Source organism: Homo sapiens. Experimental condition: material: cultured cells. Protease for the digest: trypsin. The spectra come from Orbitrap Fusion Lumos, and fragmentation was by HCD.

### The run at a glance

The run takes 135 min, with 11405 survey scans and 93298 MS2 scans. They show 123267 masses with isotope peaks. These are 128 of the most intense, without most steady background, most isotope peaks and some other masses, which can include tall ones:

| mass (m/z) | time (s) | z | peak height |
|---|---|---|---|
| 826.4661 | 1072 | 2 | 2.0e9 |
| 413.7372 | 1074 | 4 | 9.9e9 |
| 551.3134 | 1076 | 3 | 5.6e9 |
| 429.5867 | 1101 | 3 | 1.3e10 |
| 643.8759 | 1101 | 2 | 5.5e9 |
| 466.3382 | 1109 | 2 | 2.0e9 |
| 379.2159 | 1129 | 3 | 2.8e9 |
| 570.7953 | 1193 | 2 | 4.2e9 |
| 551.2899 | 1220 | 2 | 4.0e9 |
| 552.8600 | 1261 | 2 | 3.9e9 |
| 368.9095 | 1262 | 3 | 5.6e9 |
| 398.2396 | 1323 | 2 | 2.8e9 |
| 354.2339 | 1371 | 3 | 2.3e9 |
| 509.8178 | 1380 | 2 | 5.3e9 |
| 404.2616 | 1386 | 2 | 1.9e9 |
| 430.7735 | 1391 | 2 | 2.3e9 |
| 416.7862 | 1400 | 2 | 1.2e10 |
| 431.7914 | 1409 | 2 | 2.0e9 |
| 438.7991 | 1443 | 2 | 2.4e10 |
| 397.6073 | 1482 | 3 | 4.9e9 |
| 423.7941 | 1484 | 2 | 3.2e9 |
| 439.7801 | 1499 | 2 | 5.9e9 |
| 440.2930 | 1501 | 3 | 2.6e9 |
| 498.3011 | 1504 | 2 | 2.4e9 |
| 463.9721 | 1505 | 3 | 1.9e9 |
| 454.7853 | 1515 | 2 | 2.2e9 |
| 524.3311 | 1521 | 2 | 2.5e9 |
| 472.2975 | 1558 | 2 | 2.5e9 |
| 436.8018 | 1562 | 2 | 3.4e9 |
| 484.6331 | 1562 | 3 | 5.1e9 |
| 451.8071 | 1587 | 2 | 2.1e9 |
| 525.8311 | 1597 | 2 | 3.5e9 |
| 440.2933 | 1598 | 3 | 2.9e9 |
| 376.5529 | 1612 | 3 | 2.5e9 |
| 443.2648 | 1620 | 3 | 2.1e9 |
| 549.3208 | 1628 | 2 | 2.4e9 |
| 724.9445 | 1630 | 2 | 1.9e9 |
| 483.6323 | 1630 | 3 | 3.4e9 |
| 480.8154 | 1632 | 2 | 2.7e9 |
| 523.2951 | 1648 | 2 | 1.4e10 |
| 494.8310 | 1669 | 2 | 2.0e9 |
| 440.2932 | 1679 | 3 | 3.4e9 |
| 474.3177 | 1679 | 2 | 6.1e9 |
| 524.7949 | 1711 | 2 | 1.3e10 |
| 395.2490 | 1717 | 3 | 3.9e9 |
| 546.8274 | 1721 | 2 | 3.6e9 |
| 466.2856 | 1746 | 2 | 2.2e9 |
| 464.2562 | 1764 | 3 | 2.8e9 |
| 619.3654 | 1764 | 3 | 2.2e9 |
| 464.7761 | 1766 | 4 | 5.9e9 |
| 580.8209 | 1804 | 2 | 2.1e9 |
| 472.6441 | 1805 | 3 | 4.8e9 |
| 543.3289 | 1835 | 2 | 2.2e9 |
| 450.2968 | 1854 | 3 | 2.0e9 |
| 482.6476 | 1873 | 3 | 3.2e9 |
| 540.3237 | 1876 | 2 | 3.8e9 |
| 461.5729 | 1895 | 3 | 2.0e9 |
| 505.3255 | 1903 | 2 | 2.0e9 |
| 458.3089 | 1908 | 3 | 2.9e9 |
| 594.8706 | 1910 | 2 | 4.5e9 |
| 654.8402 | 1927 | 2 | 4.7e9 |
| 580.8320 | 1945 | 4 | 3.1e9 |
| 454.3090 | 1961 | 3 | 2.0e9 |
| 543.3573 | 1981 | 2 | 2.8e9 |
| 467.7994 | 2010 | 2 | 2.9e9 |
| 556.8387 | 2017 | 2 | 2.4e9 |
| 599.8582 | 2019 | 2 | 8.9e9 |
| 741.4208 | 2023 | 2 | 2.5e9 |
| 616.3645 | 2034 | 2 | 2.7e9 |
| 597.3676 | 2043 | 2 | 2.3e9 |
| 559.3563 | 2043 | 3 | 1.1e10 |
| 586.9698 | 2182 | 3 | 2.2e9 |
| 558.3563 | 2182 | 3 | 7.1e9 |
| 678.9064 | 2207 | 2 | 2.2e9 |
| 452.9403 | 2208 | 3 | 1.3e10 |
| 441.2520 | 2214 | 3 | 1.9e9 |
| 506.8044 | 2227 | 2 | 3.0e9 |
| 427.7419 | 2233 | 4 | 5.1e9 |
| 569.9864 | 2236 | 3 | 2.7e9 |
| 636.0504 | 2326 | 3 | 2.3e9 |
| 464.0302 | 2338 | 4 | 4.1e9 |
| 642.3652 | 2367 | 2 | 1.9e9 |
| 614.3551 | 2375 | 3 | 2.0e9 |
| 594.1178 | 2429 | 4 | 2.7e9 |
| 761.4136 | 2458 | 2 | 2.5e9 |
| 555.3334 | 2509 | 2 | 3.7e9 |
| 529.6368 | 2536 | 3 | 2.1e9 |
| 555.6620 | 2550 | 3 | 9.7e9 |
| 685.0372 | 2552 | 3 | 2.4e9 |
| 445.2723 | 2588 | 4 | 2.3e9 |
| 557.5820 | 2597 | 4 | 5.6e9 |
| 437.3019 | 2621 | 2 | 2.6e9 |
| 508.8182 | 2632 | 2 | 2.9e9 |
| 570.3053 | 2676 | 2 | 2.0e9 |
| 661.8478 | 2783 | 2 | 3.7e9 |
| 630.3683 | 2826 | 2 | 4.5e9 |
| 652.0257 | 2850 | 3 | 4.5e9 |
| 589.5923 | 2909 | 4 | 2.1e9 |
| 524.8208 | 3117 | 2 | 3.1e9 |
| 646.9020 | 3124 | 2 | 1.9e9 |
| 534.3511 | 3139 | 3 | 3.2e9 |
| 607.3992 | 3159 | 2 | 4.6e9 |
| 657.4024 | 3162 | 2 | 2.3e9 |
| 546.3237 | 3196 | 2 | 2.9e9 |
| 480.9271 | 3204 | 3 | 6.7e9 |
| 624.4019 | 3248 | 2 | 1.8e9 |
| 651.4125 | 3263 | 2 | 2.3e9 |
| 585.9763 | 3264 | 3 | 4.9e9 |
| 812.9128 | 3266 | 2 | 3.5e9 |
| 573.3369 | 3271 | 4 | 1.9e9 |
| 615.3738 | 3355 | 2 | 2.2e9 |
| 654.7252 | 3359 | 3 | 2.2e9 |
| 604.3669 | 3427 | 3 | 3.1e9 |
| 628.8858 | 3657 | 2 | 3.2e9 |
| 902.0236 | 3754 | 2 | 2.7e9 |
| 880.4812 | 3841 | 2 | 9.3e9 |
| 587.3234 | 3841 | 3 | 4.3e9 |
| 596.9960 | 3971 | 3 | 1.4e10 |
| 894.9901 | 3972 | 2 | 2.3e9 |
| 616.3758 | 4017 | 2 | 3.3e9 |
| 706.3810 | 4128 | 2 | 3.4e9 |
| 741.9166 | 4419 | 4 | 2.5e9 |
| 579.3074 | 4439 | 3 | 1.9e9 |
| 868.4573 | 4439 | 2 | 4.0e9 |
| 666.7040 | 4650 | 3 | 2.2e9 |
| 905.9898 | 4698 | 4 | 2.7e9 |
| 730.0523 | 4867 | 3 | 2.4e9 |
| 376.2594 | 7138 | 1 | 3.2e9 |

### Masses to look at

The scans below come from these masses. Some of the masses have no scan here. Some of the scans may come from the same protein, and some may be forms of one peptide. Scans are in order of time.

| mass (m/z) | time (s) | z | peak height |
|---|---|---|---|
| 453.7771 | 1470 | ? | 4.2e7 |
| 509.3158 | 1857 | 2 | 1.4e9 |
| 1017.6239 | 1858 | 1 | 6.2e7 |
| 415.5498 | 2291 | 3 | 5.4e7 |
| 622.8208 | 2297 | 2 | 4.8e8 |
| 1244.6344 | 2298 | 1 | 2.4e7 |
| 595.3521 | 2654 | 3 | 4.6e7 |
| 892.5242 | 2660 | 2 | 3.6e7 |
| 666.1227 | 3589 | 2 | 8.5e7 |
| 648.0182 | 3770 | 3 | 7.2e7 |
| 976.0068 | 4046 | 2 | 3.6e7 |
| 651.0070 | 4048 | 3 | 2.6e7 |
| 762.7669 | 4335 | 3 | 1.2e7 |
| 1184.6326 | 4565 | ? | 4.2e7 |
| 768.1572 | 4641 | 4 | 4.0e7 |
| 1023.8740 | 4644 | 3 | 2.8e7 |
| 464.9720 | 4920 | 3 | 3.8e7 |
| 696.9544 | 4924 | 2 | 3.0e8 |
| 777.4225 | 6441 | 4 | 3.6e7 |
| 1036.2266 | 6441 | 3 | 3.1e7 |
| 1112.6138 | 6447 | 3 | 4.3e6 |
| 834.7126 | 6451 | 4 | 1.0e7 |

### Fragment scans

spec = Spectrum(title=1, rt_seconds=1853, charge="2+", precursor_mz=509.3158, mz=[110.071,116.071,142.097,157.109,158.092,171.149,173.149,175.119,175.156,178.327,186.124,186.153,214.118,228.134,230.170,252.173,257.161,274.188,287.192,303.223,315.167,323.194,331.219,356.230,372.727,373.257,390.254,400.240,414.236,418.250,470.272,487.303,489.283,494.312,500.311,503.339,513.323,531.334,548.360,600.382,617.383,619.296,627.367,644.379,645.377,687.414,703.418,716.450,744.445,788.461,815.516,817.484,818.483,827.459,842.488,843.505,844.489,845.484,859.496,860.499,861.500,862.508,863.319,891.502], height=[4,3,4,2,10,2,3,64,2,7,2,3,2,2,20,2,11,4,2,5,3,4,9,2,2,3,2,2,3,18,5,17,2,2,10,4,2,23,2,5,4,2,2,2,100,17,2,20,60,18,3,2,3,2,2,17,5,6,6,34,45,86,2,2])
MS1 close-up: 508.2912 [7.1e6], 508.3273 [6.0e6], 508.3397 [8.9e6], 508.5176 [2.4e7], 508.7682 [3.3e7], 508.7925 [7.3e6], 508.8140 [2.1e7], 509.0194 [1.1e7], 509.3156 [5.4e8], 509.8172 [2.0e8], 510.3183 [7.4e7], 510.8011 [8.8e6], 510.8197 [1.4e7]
Peak labels: 157.109 (y1-H2O+), 158.092 (y1-NH3+), 175.119 (y1+), 186.124 (NV-CO internal), 214.118 (NV internal), 228.134 (IN internal), 230.170 (intact tag), 257.161 (y2-NH3+), 274.188 (y2+), 303.223 (a1+), 315.167 (SIN internal), 331.219 (b1+), 356.230 (y3-NH3+), 373.257 (y3+), 390.254 (a2+), 400.240 (b2-H2O+), 414.236 (SINV internal), 418.250 (b2+), 470.272 (y4-NH3+), 487.303 (y4+), 500.311 (parent-H2O++), 503.339 (a3+), 513.323 (b3-H2O+), 531.334 (b3+), 600.382 (y5+), 617.383 (a4+), 627.367 (b4-H2O+), 645.377 (b4+), 687.414 (y6+), 716.450 (a5+), 744.445 (b5+), 815.516 (a6+), 843.505 (b6+)
Top candidate: (tmt)-TSINVVR
Probability: 0.95
Protein: Carbamoyl-phosphate synthase [ammonia], mitochondrial (CPS1, P31327) (or a close relative)

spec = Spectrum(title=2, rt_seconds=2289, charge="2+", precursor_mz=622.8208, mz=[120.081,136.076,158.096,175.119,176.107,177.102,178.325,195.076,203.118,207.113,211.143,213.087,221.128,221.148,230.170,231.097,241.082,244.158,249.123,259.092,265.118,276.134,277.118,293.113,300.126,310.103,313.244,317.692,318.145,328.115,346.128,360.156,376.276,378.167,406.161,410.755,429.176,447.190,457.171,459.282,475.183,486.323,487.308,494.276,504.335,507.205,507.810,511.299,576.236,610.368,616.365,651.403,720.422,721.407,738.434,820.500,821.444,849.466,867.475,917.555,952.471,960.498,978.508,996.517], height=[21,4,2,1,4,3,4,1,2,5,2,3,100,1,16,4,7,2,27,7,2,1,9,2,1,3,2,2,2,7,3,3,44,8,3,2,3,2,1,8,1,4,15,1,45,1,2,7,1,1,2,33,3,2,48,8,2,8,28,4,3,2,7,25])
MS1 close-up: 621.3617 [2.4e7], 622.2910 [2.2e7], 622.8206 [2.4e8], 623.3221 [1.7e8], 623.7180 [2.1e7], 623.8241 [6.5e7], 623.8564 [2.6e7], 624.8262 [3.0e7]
Peak labels: 120.081 (imm. F), 221.128 (a2+), 230.170 (intact tag), 231.097 (EE-CO internal), 241.082 (EE-H2O internal), 249.123 (b2+), 259.092 (EE internal), 276.134 (FQ internal), 277.118 (FE internal), 360.156 (b3-H2O+), 376.276 (y1+), 378.167 (b3+), 406.161 (FEE internal), 486.323 (y2-H2O+), 487.308 (y2-NH3+), 504.335 (y2+), 507.205 (b4+), 651.403 (y3+), 720.422 (y4-H2O+), 721.407 (y4-NH3+), 738.434 (y4+), 849.466 (y5-H2O+), 867.475 (y5+), 978.508 (y6-H2O+), 996.517 (y6+)
Top candidate: TFEESFQK(tmt)
Probability: 0.99
Protein: Carbamoyl-phosphate synthase [ammonia], mitochondrial (CPS1, P31327)

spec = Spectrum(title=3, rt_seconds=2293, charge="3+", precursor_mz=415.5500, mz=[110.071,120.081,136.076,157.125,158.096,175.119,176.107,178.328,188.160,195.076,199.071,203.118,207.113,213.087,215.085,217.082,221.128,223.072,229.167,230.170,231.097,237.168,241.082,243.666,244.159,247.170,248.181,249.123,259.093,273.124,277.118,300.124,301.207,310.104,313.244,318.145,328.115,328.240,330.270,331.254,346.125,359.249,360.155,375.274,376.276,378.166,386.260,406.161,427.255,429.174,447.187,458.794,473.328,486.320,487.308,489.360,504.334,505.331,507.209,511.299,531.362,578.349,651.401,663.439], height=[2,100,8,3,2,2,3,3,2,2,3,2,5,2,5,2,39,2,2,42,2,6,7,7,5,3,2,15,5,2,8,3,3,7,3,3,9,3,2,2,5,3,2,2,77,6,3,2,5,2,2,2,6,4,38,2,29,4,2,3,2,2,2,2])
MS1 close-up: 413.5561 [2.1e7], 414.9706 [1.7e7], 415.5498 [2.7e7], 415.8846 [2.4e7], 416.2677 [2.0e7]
The same neutral mass as scan 2, in a different charge state and at about the same time. Shared peaks include that scan's b2+, b3+, b4+, y1+, y2+ and y3+.
Peak labels: 120.081 (imm. F), 199.071 (ES-H2O internal), 217.082 (ES internal), 221.128 (a2+), 230.170 (intact tag), 231.097 (EE-CO internal), 241.082 (EE-H2O internal), 244.159 (y2-NH3++), 249.123 (b2+), 259.093 (EE internal), 277.118 (FE internal), 328.115 (EES-H2O internal), 346.125 (EES internal), 359.249 (y1-NH3+), 360.155 (b3-H2O+), 376.276 (y1+), 378.166 (b3+), 406.161 (FEE internal), 487.308 (y2-NH3+), 504.334 (y2+), 507.209 (b4+), 651.401 (y3+)
Top candidate: TFEESFQK(tmt)
Probability: 0.99
Protein: Carbamoyl-phosphate synthase [ammonia], mitochondrial (CPS1, P31327)

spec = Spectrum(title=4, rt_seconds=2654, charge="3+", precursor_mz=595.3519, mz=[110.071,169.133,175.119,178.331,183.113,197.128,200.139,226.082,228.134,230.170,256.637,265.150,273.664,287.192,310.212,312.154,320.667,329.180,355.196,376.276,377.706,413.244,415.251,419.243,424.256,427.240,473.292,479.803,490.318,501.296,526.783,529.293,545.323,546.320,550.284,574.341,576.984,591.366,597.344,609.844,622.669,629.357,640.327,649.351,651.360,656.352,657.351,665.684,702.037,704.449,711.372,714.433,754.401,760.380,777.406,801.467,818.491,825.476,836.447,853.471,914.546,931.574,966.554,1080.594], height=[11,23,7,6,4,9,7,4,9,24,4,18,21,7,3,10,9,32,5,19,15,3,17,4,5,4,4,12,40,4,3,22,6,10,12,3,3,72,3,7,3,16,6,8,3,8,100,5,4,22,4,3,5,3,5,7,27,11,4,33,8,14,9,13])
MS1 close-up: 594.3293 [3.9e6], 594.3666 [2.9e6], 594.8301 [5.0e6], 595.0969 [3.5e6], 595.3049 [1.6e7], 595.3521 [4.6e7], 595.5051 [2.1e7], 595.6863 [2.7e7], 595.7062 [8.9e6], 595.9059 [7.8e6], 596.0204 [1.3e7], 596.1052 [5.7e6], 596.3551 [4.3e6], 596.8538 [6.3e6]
Peak labels: 169.133 (PV-CO internal), 197.128 (PV internal), 200.139 (LN-CO internal), 228.134 (LN internal), 230.170 (intact tag), 287.192 (b1+), 310.212 (PVL internal), 329.180 (NIT internal), 376.276 (y1+), 415.251 (b2+), 424.256 (PVLN internal), 473.292 (y2-NH3+), 490.318 (y2+), 501.296 (a3+), 529.293 (b3+), 574.341 (y3-NH3+), 591.366 (y3+), 629.357 (a4+), 640.327 (b4-NH3+), 657.351 (b4+), 704.449 (y4+), 754.401 (b5+), 801.467 (y5-NH3+), 818.491 (y5+), 825.476 (a6+), 836.447 (b6-NH3+), 853.471 (b6+), 914.546 (y6-NH3+), 931.574 (y6+), 966.554 (b7+), 1080.594 (b8+)
Top candidate: (tmt)-GQNQPVLNITNK(tmt)
Probability: 0.99
Protein: Carbamoyl-phosphate synthase [ammonia], mitochondrial (CPS1, P31327)

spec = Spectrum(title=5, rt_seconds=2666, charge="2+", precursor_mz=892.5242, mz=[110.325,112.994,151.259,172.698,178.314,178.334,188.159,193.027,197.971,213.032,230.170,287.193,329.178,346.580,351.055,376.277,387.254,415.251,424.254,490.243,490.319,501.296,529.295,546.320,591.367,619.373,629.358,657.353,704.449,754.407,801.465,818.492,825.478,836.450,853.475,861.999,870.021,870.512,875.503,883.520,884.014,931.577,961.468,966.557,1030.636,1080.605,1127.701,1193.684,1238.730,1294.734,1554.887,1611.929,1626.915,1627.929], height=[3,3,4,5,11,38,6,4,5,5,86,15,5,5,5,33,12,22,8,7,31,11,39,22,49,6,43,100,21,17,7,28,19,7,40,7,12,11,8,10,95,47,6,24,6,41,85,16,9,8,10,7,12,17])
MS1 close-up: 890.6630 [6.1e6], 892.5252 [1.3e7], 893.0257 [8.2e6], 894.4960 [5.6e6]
The same neutral mass as scan 4, in a different charge state and at about the same time. Recurring here: that scan's b7+, b8+, y1+, y2+, y3+, y4+, y5+ and y6+.
Peak labels: 230.170 (intact tag), 287.193 (b1+), 376.277 (y1+), 387.254 (a2+), 415.251 (b2+), 424.254 (PVLN internal), 490.319 (y2+), 501.296 (a3+), 529.295 (b3+), 591.367 (y3+), 619.373 (y9-H2O++), 629.358 (a4+), 657.353 (b4+), 704.449 (y4+), 754.407 (b5+), 801.465 (y5-NH3+), 818.492 (y5+), 825.478 (a6+), 836.450 (b6-NH3+), 853.475 (b6+), 883.520 (parent-H2O++), 884.014 (parent-NH3++), 931.577 (y6+), 966.557 (b7+), 1080.605 (b8+), 1127.701 (y8+), 1193.684 (b9+), 1238.730 (y9-NH3+), 1294.734 (b10+)
Top candidate: (tmt)-GQNQPVLNITNK(tmt)
Probability: 0.99
Protein: Carbamoyl-phosphate synthase [ammonia], mitochondrial (CPS1, P31327)

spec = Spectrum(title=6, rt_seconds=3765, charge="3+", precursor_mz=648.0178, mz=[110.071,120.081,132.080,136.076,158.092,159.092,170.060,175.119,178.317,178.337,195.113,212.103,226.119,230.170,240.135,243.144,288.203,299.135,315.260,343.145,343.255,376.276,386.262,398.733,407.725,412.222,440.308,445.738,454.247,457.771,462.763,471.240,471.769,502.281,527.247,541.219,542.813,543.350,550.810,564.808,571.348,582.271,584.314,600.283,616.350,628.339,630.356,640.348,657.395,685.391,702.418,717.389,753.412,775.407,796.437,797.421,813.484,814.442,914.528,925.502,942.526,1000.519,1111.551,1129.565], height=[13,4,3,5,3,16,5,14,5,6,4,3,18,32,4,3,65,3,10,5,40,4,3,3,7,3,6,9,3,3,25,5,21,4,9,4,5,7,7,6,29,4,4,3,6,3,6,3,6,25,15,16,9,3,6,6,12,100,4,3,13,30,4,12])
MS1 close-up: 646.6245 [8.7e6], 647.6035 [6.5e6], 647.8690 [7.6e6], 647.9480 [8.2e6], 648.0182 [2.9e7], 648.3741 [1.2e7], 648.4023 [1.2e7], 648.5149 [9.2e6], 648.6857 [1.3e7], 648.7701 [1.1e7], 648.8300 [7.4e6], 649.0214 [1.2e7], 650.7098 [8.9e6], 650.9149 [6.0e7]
Peak labels: 158.092 (y1-NH3+), 159.092 (imm. W), 175.119 (y1+), 230.170 (intact tag), 288.203 (y2+), 299.135 (PSN internal), 343.145 (PMN internal), 398.733 (b5-NH3++), 407.725 (y7++), 412.222 (PSNL internal), 462.763 (b6-H2O++), 471.769 (b6++), 527.247 (PSNLD internal), 564.808 (b7++), 630.356 (y5+), 717.389 (y6+), 796.437 (y7-H2O+), 797.421 (y7-NH3+), 813.484 (b5+), 814.442 (y7+), 914.528 (a6+), 925.502 (b6-NH3+), 942.526 (b6+), 1000.519 (y8+), 1111.551 (y9-H2O+), 1129.565 (y9+)
Top candidate: LPMNK(tmt)EWPSNLDLR
Probability: 0.99
Protein: Carbamoyl-phosphate synthase [ammonia], mitochondrial (CPS1, P31327)

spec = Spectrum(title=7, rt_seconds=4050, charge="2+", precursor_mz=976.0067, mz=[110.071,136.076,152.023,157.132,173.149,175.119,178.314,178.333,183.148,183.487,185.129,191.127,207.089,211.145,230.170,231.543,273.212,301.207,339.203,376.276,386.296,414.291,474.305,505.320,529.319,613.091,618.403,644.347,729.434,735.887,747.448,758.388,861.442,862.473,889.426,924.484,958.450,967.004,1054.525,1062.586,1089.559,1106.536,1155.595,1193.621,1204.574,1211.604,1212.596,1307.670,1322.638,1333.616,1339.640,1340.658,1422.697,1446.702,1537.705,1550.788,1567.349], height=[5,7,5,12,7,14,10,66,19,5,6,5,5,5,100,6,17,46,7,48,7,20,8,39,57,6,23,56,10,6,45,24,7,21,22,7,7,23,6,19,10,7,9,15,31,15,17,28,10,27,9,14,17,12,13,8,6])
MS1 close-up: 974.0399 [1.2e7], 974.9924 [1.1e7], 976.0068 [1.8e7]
Peak labels: 230.170 (intact tag), 273.212 (a1+), 301.207 (b1+), 376.276 (y1+), 386.296 (a2+), 414.291 (b2+), 505.320 (y2+), 529.319 (b3+), 618.403 (y3+), 644.347 (b4+), 729.434 (y4-H2O+), 747.448 (y4+), 758.388 (b5+), 862.473 (y5+), 889.426 (b6+), 958.450 (b7-H2O+), 967.004 (parent-H2O++), 1062.586 (y7+), 1193.621 (y8+), 1204.574 (b9+), 1307.670 (y9+), 1333.616 (b10+), 1422.697 (y10+), 1446.702 (b11+)
Top candidate: (tmt)-AIDDNMSLDEIEK(tmt)
Probability: 0.99
Protein: Carbamoyl-phosphate synthase [ammonia], mitochondrial (CPS1, P31327)

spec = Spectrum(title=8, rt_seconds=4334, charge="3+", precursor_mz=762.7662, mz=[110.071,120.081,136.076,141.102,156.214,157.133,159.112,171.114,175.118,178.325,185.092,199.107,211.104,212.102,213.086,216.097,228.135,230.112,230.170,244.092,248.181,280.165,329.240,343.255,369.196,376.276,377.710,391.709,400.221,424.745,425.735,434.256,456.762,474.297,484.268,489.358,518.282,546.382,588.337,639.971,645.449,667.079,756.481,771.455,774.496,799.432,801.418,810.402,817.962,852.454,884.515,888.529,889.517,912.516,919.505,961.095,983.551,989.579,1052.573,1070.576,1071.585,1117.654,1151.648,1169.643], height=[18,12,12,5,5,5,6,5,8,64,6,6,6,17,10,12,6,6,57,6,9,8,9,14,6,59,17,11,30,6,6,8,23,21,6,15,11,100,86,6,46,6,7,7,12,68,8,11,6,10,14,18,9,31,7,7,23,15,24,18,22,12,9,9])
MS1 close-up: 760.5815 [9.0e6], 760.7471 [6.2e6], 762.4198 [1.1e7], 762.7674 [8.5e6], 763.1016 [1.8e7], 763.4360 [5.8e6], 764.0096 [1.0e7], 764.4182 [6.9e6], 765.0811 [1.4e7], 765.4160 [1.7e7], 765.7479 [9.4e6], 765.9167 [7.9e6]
Peak labels: 171.114 (GL internal), 212.102 (NP internal), 216.097 (TN internal), 228.135 (NI internal), 230.112 (QT internal), 230.170 (intact tag), 244.092 (NE internal), 343.255 (b1+), 376.276 (y1+), 474.297 (b2+), 489.358 (y2+), 546.382 (y3+), 588.337 (b3+), 645.449 (y4+), 756.481 (y5-H2O+), 774.496 (y5+), 799.432 (b5+), 888.529 (y6+), 912.516 (b6+), 983.551 (b7+), 989.579 (y7+), 1052.573 (b8-H2O+), 1070.576 (b8+), 1071.585 (b8+ M+1), 1117.654 (y8+), 1151.648 (b9-H2O+), 1169.643 (b9+)
Top candidate: (tmt)-LMNPNIASVQTNEVGLK(tmt)
Probability: 0.99
Protein: Carbamoyl-phosphate synthase [ammonia], mitochondrial (CPS1, P31327)

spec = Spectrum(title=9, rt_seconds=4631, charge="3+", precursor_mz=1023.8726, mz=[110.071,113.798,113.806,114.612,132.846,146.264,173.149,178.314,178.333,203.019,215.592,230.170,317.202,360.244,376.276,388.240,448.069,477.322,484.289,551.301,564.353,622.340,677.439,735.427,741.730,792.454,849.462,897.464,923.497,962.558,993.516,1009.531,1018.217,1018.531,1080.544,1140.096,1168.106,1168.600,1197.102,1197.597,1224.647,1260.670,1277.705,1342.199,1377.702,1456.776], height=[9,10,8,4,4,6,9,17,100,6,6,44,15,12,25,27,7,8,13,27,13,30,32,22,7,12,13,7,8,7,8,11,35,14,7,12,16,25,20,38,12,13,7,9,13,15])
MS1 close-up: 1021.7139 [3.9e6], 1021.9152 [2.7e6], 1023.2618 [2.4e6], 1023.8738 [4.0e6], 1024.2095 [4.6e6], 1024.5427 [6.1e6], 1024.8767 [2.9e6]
Peak labels: 230.170 (intact tag), 317.202 (b1+), 360.244 (a2+), 376.276 (y1+), 388.240 (b2+), 477.322 (y2+), 551.301 (b3+), 564.353 (y3+), 622.340 (b4+), 677.439 (y4+), 735.427 (b5+), 792.454 (b6+), 849.462 (b7+), 897.464 (y13++), 923.497 (y6+), 962.558 (b8+), 1018.217 (parent-NH3+++), 1168.106 (y20++), 1168.600 (y20++ M+1), 1197.102 (b21++), 1197.597 (b21++ M+1), 1224.647 (y21++)
Top candidate: (tmt)-SAYALGGLGSGIC(cam)PNRETLMDLSTK(tmt)
Probability: 0.99
Protein: Carbamoyl-phosphate synthase [ammonia], mitochondrial (CPS1, P31327)

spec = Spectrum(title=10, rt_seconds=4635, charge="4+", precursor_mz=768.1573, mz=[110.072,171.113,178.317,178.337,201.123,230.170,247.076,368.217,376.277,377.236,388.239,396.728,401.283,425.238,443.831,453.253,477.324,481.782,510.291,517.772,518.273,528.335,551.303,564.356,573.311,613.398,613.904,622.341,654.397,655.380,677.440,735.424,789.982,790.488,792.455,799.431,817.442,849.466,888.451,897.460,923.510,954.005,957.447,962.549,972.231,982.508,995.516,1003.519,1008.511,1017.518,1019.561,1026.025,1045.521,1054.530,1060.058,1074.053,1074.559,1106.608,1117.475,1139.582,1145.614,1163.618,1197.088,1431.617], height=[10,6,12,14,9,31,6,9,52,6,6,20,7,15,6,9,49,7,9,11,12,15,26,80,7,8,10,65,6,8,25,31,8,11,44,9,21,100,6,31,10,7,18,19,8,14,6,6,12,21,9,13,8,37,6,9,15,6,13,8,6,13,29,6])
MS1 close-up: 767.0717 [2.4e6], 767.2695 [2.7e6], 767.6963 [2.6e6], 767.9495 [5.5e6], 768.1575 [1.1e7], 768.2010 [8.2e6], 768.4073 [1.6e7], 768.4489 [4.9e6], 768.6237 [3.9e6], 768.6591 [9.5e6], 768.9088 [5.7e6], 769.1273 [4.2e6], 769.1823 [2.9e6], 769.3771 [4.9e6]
The same neutral mass as scan 9, in a different charge state and at about the same time. Shared peaks include that scan's b8+, b21++, y1+, y2+, y3+, y4+, y6+ and y13++.
Peak labels: 171.113 (LG internal), 201.123 (LS internal), 230.170 (intact tag), 247.076 (MD internal), 376.277 (y1+), 388.239 (b2+), 453.253 (y6-H2O++), 477.324 (y2+), 510.291 (y7-NH3++), 551.303 (b3+), 564.356 (y3+), 622.341 (b4+), 677.440 (y4+), 735.424 (b5+), 792.455 (b6+), 817.442 (y12++), 849.466 (b7+), 888.451 (y13-H2O++), 897.460 (y13++), 923.510 (y6+), 954.005 (y14++), 962.549 (b8+), 982.508 (y15++), 1008.511 (b18-H2O++), 1017.518 (b18++), 1019.561 (b9+), 1026.025 (y16++), 1045.521 (y17-H2O++), 1054.530 (y17++), 1074.053 (b19++), 1074.559 (b19++ M+1), 1106.608 (b10+), 1139.582 (b20++), 1145.614 (b11-H2O+), 1163.618 (b11+), 1197.088 (b21++)
Top candidate: (tmt)-SAYALGGLGSGIC(cam)PNRETLMDLSTK(tmt)
Probability: 0.99
Protein: Carbamoyl-phosphate synthase [ammonia], mitochondrial (CPS1, P31327)

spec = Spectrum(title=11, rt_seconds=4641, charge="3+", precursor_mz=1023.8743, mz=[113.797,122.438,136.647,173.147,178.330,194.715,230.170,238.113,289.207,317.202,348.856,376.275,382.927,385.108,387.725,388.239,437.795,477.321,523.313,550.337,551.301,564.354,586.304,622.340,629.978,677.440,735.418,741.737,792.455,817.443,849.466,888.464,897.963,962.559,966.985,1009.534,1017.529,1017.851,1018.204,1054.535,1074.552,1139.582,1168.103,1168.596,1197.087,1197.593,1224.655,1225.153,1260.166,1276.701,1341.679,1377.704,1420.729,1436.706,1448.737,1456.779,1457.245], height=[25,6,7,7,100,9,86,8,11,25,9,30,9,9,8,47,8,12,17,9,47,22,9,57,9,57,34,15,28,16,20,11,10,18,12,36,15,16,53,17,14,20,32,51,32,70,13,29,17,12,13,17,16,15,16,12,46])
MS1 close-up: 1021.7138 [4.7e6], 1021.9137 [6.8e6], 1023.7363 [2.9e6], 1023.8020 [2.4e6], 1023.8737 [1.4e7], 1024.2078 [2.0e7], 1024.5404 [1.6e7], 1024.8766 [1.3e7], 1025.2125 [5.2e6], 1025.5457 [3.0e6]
The same neutral mass as scan 10, at another charge and at about the same time. The peaks in common include that scan's b20++, b21++, y1+, y2+, y3+, y4+, y12++ and y17++.
Peak labels: 230.170 (intact tag), 289.207 (a1+), 317.202 (b1+), 376.275 (y1+), 387.725 (y5-H2O++), 388.239 (b2+), 477.321 (y2+), 523.313 (a3+), 551.301 (b3+), 564.354 (y3+), 622.340 (b4+), 677.440 (y4+), 735.418 (b5+), 792.455 (b6+), 817.443 (y12++), 849.466 (b7+), 888.464 (y13-H2O++), 962.559 (b8+), 966.985 (b17++), 1017.529 (b18++), 1018.204 (parent-NH3+++), 1054.535 (y17++), 1139.582 (b20++), 1168.103 (y20++), 1168.596 (y20++ M+1), 1197.087 (b21++), 1197.593 (b21++ M+1), 1224.655 (y21++), 1225.153 (y21++ M+1), 1260.166 (y22++), 1276.701 (b12+), 1341.679 (y23++)
Top candidate: (tmt)-SAYALGGLGSGIC(cam)PNRETLMDLSTK(tmt)
Probability: 0.99
Protein: Carbamoyl-phosphate synthase [ammonia], mitochondrial (CPS1, P31327)

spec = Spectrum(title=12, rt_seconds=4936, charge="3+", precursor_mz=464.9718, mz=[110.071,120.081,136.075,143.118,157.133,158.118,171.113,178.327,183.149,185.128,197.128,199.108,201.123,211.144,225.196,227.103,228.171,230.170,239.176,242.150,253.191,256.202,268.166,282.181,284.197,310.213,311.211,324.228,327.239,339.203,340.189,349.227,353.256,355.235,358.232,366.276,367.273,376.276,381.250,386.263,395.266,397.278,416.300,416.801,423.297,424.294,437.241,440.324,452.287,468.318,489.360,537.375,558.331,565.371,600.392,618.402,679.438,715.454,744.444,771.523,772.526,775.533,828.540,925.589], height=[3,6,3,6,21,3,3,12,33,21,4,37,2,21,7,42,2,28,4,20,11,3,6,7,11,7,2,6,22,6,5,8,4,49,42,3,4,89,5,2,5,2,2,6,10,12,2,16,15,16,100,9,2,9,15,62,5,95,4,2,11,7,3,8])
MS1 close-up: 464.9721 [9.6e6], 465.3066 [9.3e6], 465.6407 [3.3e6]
Peak labels: 143.118 (LG-CO internal), 157.133 (a2+), 171.113 (LG internal), 183.149 (IP-CO internal), 185.128 (b2+), 199.108 (PE-CO internal), 211.144 (IP internal), 227.103 (PE internal), 230.170 (intact tag), 242.150 (ALG internal), 268.166 (GIP internal), 284.197 (LGI internal), 324.228 (IPL internal), 327.239 (a4+), 340.189 (LPE internal), 349.227 (y4-H2O++), 355.235 (b4+), 358.232 (y4++), 376.276 (y1+), 381.250 (LGIP internal), 437.241 (PLPE internal), 440.324 (a5+), 468.318 (b5+), 489.360 (y2+), 537.375 (a6+), 565.371 (b6+), 600.392 (y3-H2O+), 618.402 (y3+), 715.454 (y4+), 828.540 (y5+), 925.589 (y6+)
Top candidate: IALGIPLPEIK(tmt)
Probability: 0.98
Protein: Carbamoyl-phosphate synthase [ammonia], mitochondrial (CPS1, P31327)

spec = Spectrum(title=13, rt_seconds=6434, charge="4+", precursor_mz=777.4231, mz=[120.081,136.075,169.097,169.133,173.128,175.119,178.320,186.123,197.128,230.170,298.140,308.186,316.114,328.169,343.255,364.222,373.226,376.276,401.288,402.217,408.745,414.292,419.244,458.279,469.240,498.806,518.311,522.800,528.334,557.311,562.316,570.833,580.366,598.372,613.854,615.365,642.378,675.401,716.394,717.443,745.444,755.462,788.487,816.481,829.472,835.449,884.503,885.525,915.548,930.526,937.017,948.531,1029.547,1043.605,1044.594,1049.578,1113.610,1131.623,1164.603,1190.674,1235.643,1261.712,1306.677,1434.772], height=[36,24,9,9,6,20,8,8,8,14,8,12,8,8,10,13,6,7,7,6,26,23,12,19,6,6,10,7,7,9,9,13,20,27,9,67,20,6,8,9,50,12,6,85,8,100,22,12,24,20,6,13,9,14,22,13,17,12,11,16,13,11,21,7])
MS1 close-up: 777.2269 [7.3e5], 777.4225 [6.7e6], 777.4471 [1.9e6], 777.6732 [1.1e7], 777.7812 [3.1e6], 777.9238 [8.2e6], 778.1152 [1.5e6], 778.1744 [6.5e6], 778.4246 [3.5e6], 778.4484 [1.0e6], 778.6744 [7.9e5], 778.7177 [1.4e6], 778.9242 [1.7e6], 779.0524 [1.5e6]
Peak labels: 120.081 (imm. F), 136.075 (imm. Y), 175.119 (y1+), 230.170 (intact tag), 308.186 (y5++), 316.114 (EDA internal), 328.169 (PVM internal), 402.217 (y3-NH3+), 419.244 (y3+), 518.311 (y4+), 615.365 (y5+), 835.449 (y7+), 948.531 (y8+), 1029.547 (b18++), 1049.578 (y9+), 1164.603 (y10+), 1235.643 (y11+), 1306.677 (y12+)
Top candidate: IAPSFAVESIEDALK(tmt)AADTIGYPVMIR
Probability: 0.90
Protein: Carbamoyl-phosphate synthase [ammonia], mitochondrial (CPS1, P31327)

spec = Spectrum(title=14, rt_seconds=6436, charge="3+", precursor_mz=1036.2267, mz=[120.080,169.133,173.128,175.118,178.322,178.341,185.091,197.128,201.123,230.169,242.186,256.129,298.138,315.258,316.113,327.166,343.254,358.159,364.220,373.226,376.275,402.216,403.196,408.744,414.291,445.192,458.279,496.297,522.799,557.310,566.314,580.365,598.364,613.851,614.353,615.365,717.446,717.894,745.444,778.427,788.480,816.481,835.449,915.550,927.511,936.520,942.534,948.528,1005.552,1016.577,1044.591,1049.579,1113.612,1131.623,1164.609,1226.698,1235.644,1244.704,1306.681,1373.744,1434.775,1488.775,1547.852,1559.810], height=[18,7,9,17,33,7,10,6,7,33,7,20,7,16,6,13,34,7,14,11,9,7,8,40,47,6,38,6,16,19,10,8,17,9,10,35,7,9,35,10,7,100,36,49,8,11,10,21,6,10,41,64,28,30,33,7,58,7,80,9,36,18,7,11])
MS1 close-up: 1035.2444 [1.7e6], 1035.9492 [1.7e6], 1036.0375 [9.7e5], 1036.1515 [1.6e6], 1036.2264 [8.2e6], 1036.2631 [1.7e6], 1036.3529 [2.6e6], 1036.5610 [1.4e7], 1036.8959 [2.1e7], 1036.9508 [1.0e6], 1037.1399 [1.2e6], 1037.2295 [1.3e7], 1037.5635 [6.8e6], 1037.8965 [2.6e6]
The same neutral mass as scan 13, in a different charge state and at about the same time. Shared peaks include that scan's y1+, y5+, y7+, y8+, y9+, y10+, y11+ and y12+.
Peak labels: 120.080 (imm. F), 175.118 (y1+), 230.169 (intact tag), 256.129 (APS internal), 316.113 (EDA internal), 358.159 (IED internal), 402.216 (y3-NH3+), 403.196 (APSF internal), 445.192 (SIED internal), 615.365 (y5+), 778.427 (y6+), 835.449 (y7+), 927.511 (b16-H2O++), 936.520 (b16++), 948.528 (y8+), 1049.579 (y9+), 1164.609 (y10+), 1235.644 (y11+), 1306.681 (y12+), 1488.775 (y26-NH3++)
Top candidate: IAPSFAVESIEDALK(tmt)AADTIGYPVMIR
Probability: 0.90
Protein: Carbamoyl-phosphate synthase [ammonia], mitochondrial (CPS1, P31327)

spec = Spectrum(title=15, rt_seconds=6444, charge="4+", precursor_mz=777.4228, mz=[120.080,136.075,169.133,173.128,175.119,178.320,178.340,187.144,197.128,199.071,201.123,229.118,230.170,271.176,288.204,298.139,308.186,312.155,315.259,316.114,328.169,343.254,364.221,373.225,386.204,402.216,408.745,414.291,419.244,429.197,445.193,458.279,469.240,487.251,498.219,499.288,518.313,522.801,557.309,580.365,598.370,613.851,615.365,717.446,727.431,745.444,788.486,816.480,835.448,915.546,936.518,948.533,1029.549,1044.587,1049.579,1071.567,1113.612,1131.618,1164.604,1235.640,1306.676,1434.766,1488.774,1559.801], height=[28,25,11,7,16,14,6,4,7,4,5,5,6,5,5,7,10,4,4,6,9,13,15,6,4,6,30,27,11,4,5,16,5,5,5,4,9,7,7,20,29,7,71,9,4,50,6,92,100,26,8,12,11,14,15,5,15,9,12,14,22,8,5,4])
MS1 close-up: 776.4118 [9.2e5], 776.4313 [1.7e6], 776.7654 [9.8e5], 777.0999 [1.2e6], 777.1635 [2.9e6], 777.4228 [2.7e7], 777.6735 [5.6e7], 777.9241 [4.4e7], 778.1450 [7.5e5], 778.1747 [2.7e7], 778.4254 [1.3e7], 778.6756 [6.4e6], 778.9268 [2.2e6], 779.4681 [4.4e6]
The same precursor as scan 13 and at about the same time. Shared peaks include scan 13's y5+, y5++, y7+, y8+, y9+, y10+, y11+ and y12+.
Peak labels: 120.080 (imm. F), 136.075 (imm. Y), 169.133 (PV-CO internal), 173.128 (SI-CO internal), 175.119 (y1+), 197.128 (PV internal), 201.123 (SI internal), 229.118 (VE internal), 230.170 (intact tag), 271.176 (y2-NH3+), 288.204 (y2+), 308.186 (y5++), 316.114 (EDA internal), 328.169 (PVM internal), 402.216 (y3-NH3+), 419.244 (y3+), 429.197 (IEDA internal), 445.193 (SIED internal), 518.313 (y4+), 615.365 (y5+), 835.448 (y7+), 936.518 (b16++), 948.533 (y8+), 1029.549 (b18++), 1049.579 (y9+), 1071.567 (b19-NH3++), 1164.604 (y10+), 1235.640 (y11+), 1306.676 (y12+), 1488.774 (y26-NH3++)
Top candidate: IAPSFAVESIEDALK(tmt)AADTIGYPVMIR
Probability: 0.90
Protein: Carbamoyl-phosphate synthase [ammonia], mitochondrial (CPS1, P31327)

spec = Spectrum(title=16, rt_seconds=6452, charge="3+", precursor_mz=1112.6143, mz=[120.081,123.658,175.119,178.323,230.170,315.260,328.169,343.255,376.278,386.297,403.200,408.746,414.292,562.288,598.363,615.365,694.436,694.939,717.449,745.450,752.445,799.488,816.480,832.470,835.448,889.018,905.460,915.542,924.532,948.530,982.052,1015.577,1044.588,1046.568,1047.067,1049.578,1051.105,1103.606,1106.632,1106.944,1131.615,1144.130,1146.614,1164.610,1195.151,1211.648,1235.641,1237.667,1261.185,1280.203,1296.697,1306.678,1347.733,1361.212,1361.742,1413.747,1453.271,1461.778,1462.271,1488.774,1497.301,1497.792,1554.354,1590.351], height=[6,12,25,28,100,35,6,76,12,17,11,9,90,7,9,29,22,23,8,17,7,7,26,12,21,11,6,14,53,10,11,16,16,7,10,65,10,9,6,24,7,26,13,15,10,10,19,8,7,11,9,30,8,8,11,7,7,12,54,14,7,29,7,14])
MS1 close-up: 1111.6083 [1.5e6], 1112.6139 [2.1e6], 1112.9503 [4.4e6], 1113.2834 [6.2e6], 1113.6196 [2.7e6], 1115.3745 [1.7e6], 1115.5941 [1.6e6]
Relative to scan 13, the neutral mass is about 229.16 Da heavier. Recurring here: scan 13's y1+, y5+, y7+, y8+, y9+, y10+, y11+ and y12+. Shifted by that mass, divided by the ion's charge: that scan's b18++ to 1144.130.
Peak labels: 120.081 (imm. F), 175.119 (y1+), 230.170 (intact tag), 315.260 (a1+), 328.169 (PVM internal), 343.255 (b1+), 386.297 (a2+), 414.292 (b2+), 615.365 (y5+), 717.449 (a5+), 745.450 (b5+), 816.480 (b6+), 832.470 (y13++), 835.448 (y7+), 889.018 (y14++), 915.542 (b7+), 924.532 (y15++), 948.530 (y8+), 982.052 (y16++), 1015.577 (b15++), 1044.588 (b8+), 1046.568 (y17++), 1047.067 (y17++ M+1), 1049.578 (y9+), 1051.105 (b16++), 1106.944 (parent-NH3+++), 1131.615 (b9+), 1144.130 (b18++), 1146.614 (y19++), 1164.610 (y10+), 1235.641 (y11+), 1306.678 (y12+), 1361.212 (y23-NH3++), 1453.271 (y25-NH3++), 1461.778 (y25++), 1488.774 (b12+), 1497.301 (y26++)
Top candidate: (tmt)-IAPSFAVESIEDALK(tmt)AADTIGYPVMIR
Probability: 0.99
Protein: Carbamoyl-phosphate synthase [ammonia], mitochondrial (CPS1, P31327)

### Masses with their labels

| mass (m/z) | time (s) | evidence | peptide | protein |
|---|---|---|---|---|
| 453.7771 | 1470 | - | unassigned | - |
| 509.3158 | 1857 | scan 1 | (tmt)-TSINVVR | CPS1 (or a close relative) |
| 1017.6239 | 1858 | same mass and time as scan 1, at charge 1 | (tmt)-TSINVVR | CPS1 (or a close relative) |
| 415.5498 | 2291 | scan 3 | TFEESFQK(tmt) | CPS1 |
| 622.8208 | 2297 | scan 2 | TFEESFQK(tmt) | CPS1 |
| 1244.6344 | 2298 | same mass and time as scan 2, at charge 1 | TFEESFQK(tmt) | CPS1 |
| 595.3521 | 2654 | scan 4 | (tmt)-GQNQPVLNITNK(tmt) | CPS1 |
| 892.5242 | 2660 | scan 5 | (tmt)-GQNQPVLNITNK(tmt) | CPS1 |
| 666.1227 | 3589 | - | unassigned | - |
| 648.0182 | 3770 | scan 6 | LPMNK(tmt)EWPSNLDLR | CPS1 |
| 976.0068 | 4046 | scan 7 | (tmt)-AIDDNMSLDEIEK(tmt) | CPS1 |
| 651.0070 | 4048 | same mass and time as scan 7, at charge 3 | (tmt)-AIDDNMSLDEIEK(tmt) | CPS1 |
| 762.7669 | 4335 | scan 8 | (tmt)-LMNPNIASVQTNEVGLK(tmt) | CPS1 |
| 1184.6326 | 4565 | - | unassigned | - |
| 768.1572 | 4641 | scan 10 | (tmt)-SAYALGGLGSGIC(cam)PNRETLMDLSTK(tmt) | CPS1 |
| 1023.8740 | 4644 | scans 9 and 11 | (tmt)-SAYALGGLGSGIC(cam)PNRETLMDLSTK(tmt) | CPS1 |
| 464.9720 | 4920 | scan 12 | IALGIPLPEIK(tmt) | CPS1 |
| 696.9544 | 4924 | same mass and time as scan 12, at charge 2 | IALGIPLPEIK(tmt) | CPS1 |
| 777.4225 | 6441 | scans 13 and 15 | IAPSFAVESIEDALK(tmt)AADTIGYPVMIR | CPS1 |
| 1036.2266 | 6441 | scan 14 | IAPSFAVESIEDALK(tmt)AADTIGYPVMIR | CPS1 |
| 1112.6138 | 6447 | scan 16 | (tmt)-IAPSFAVESIEDALK(tmt)AADTIGYPVMIR | CPS1 |
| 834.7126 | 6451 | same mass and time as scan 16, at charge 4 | (tmt)-IAPSFAVESIEDALK(tmt)AADTIGYPVMIR | CPS1 |

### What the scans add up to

- Scans 1, 2, 3, 4, 5, 6, 7, 8, 9, 10, 11, 12, 13, 14, 15 and 16: 9 peptides of Carbamoyl-phosphate synthase [ammonia], mitochondrial (CPS1, P31327). These scans cover residues 317-328, 461-477, 561-612, 683-689, 741-751, 804-811, 827-840 and 857-869 of its 1500 residues. 1 of the peptides could also come from a close relative.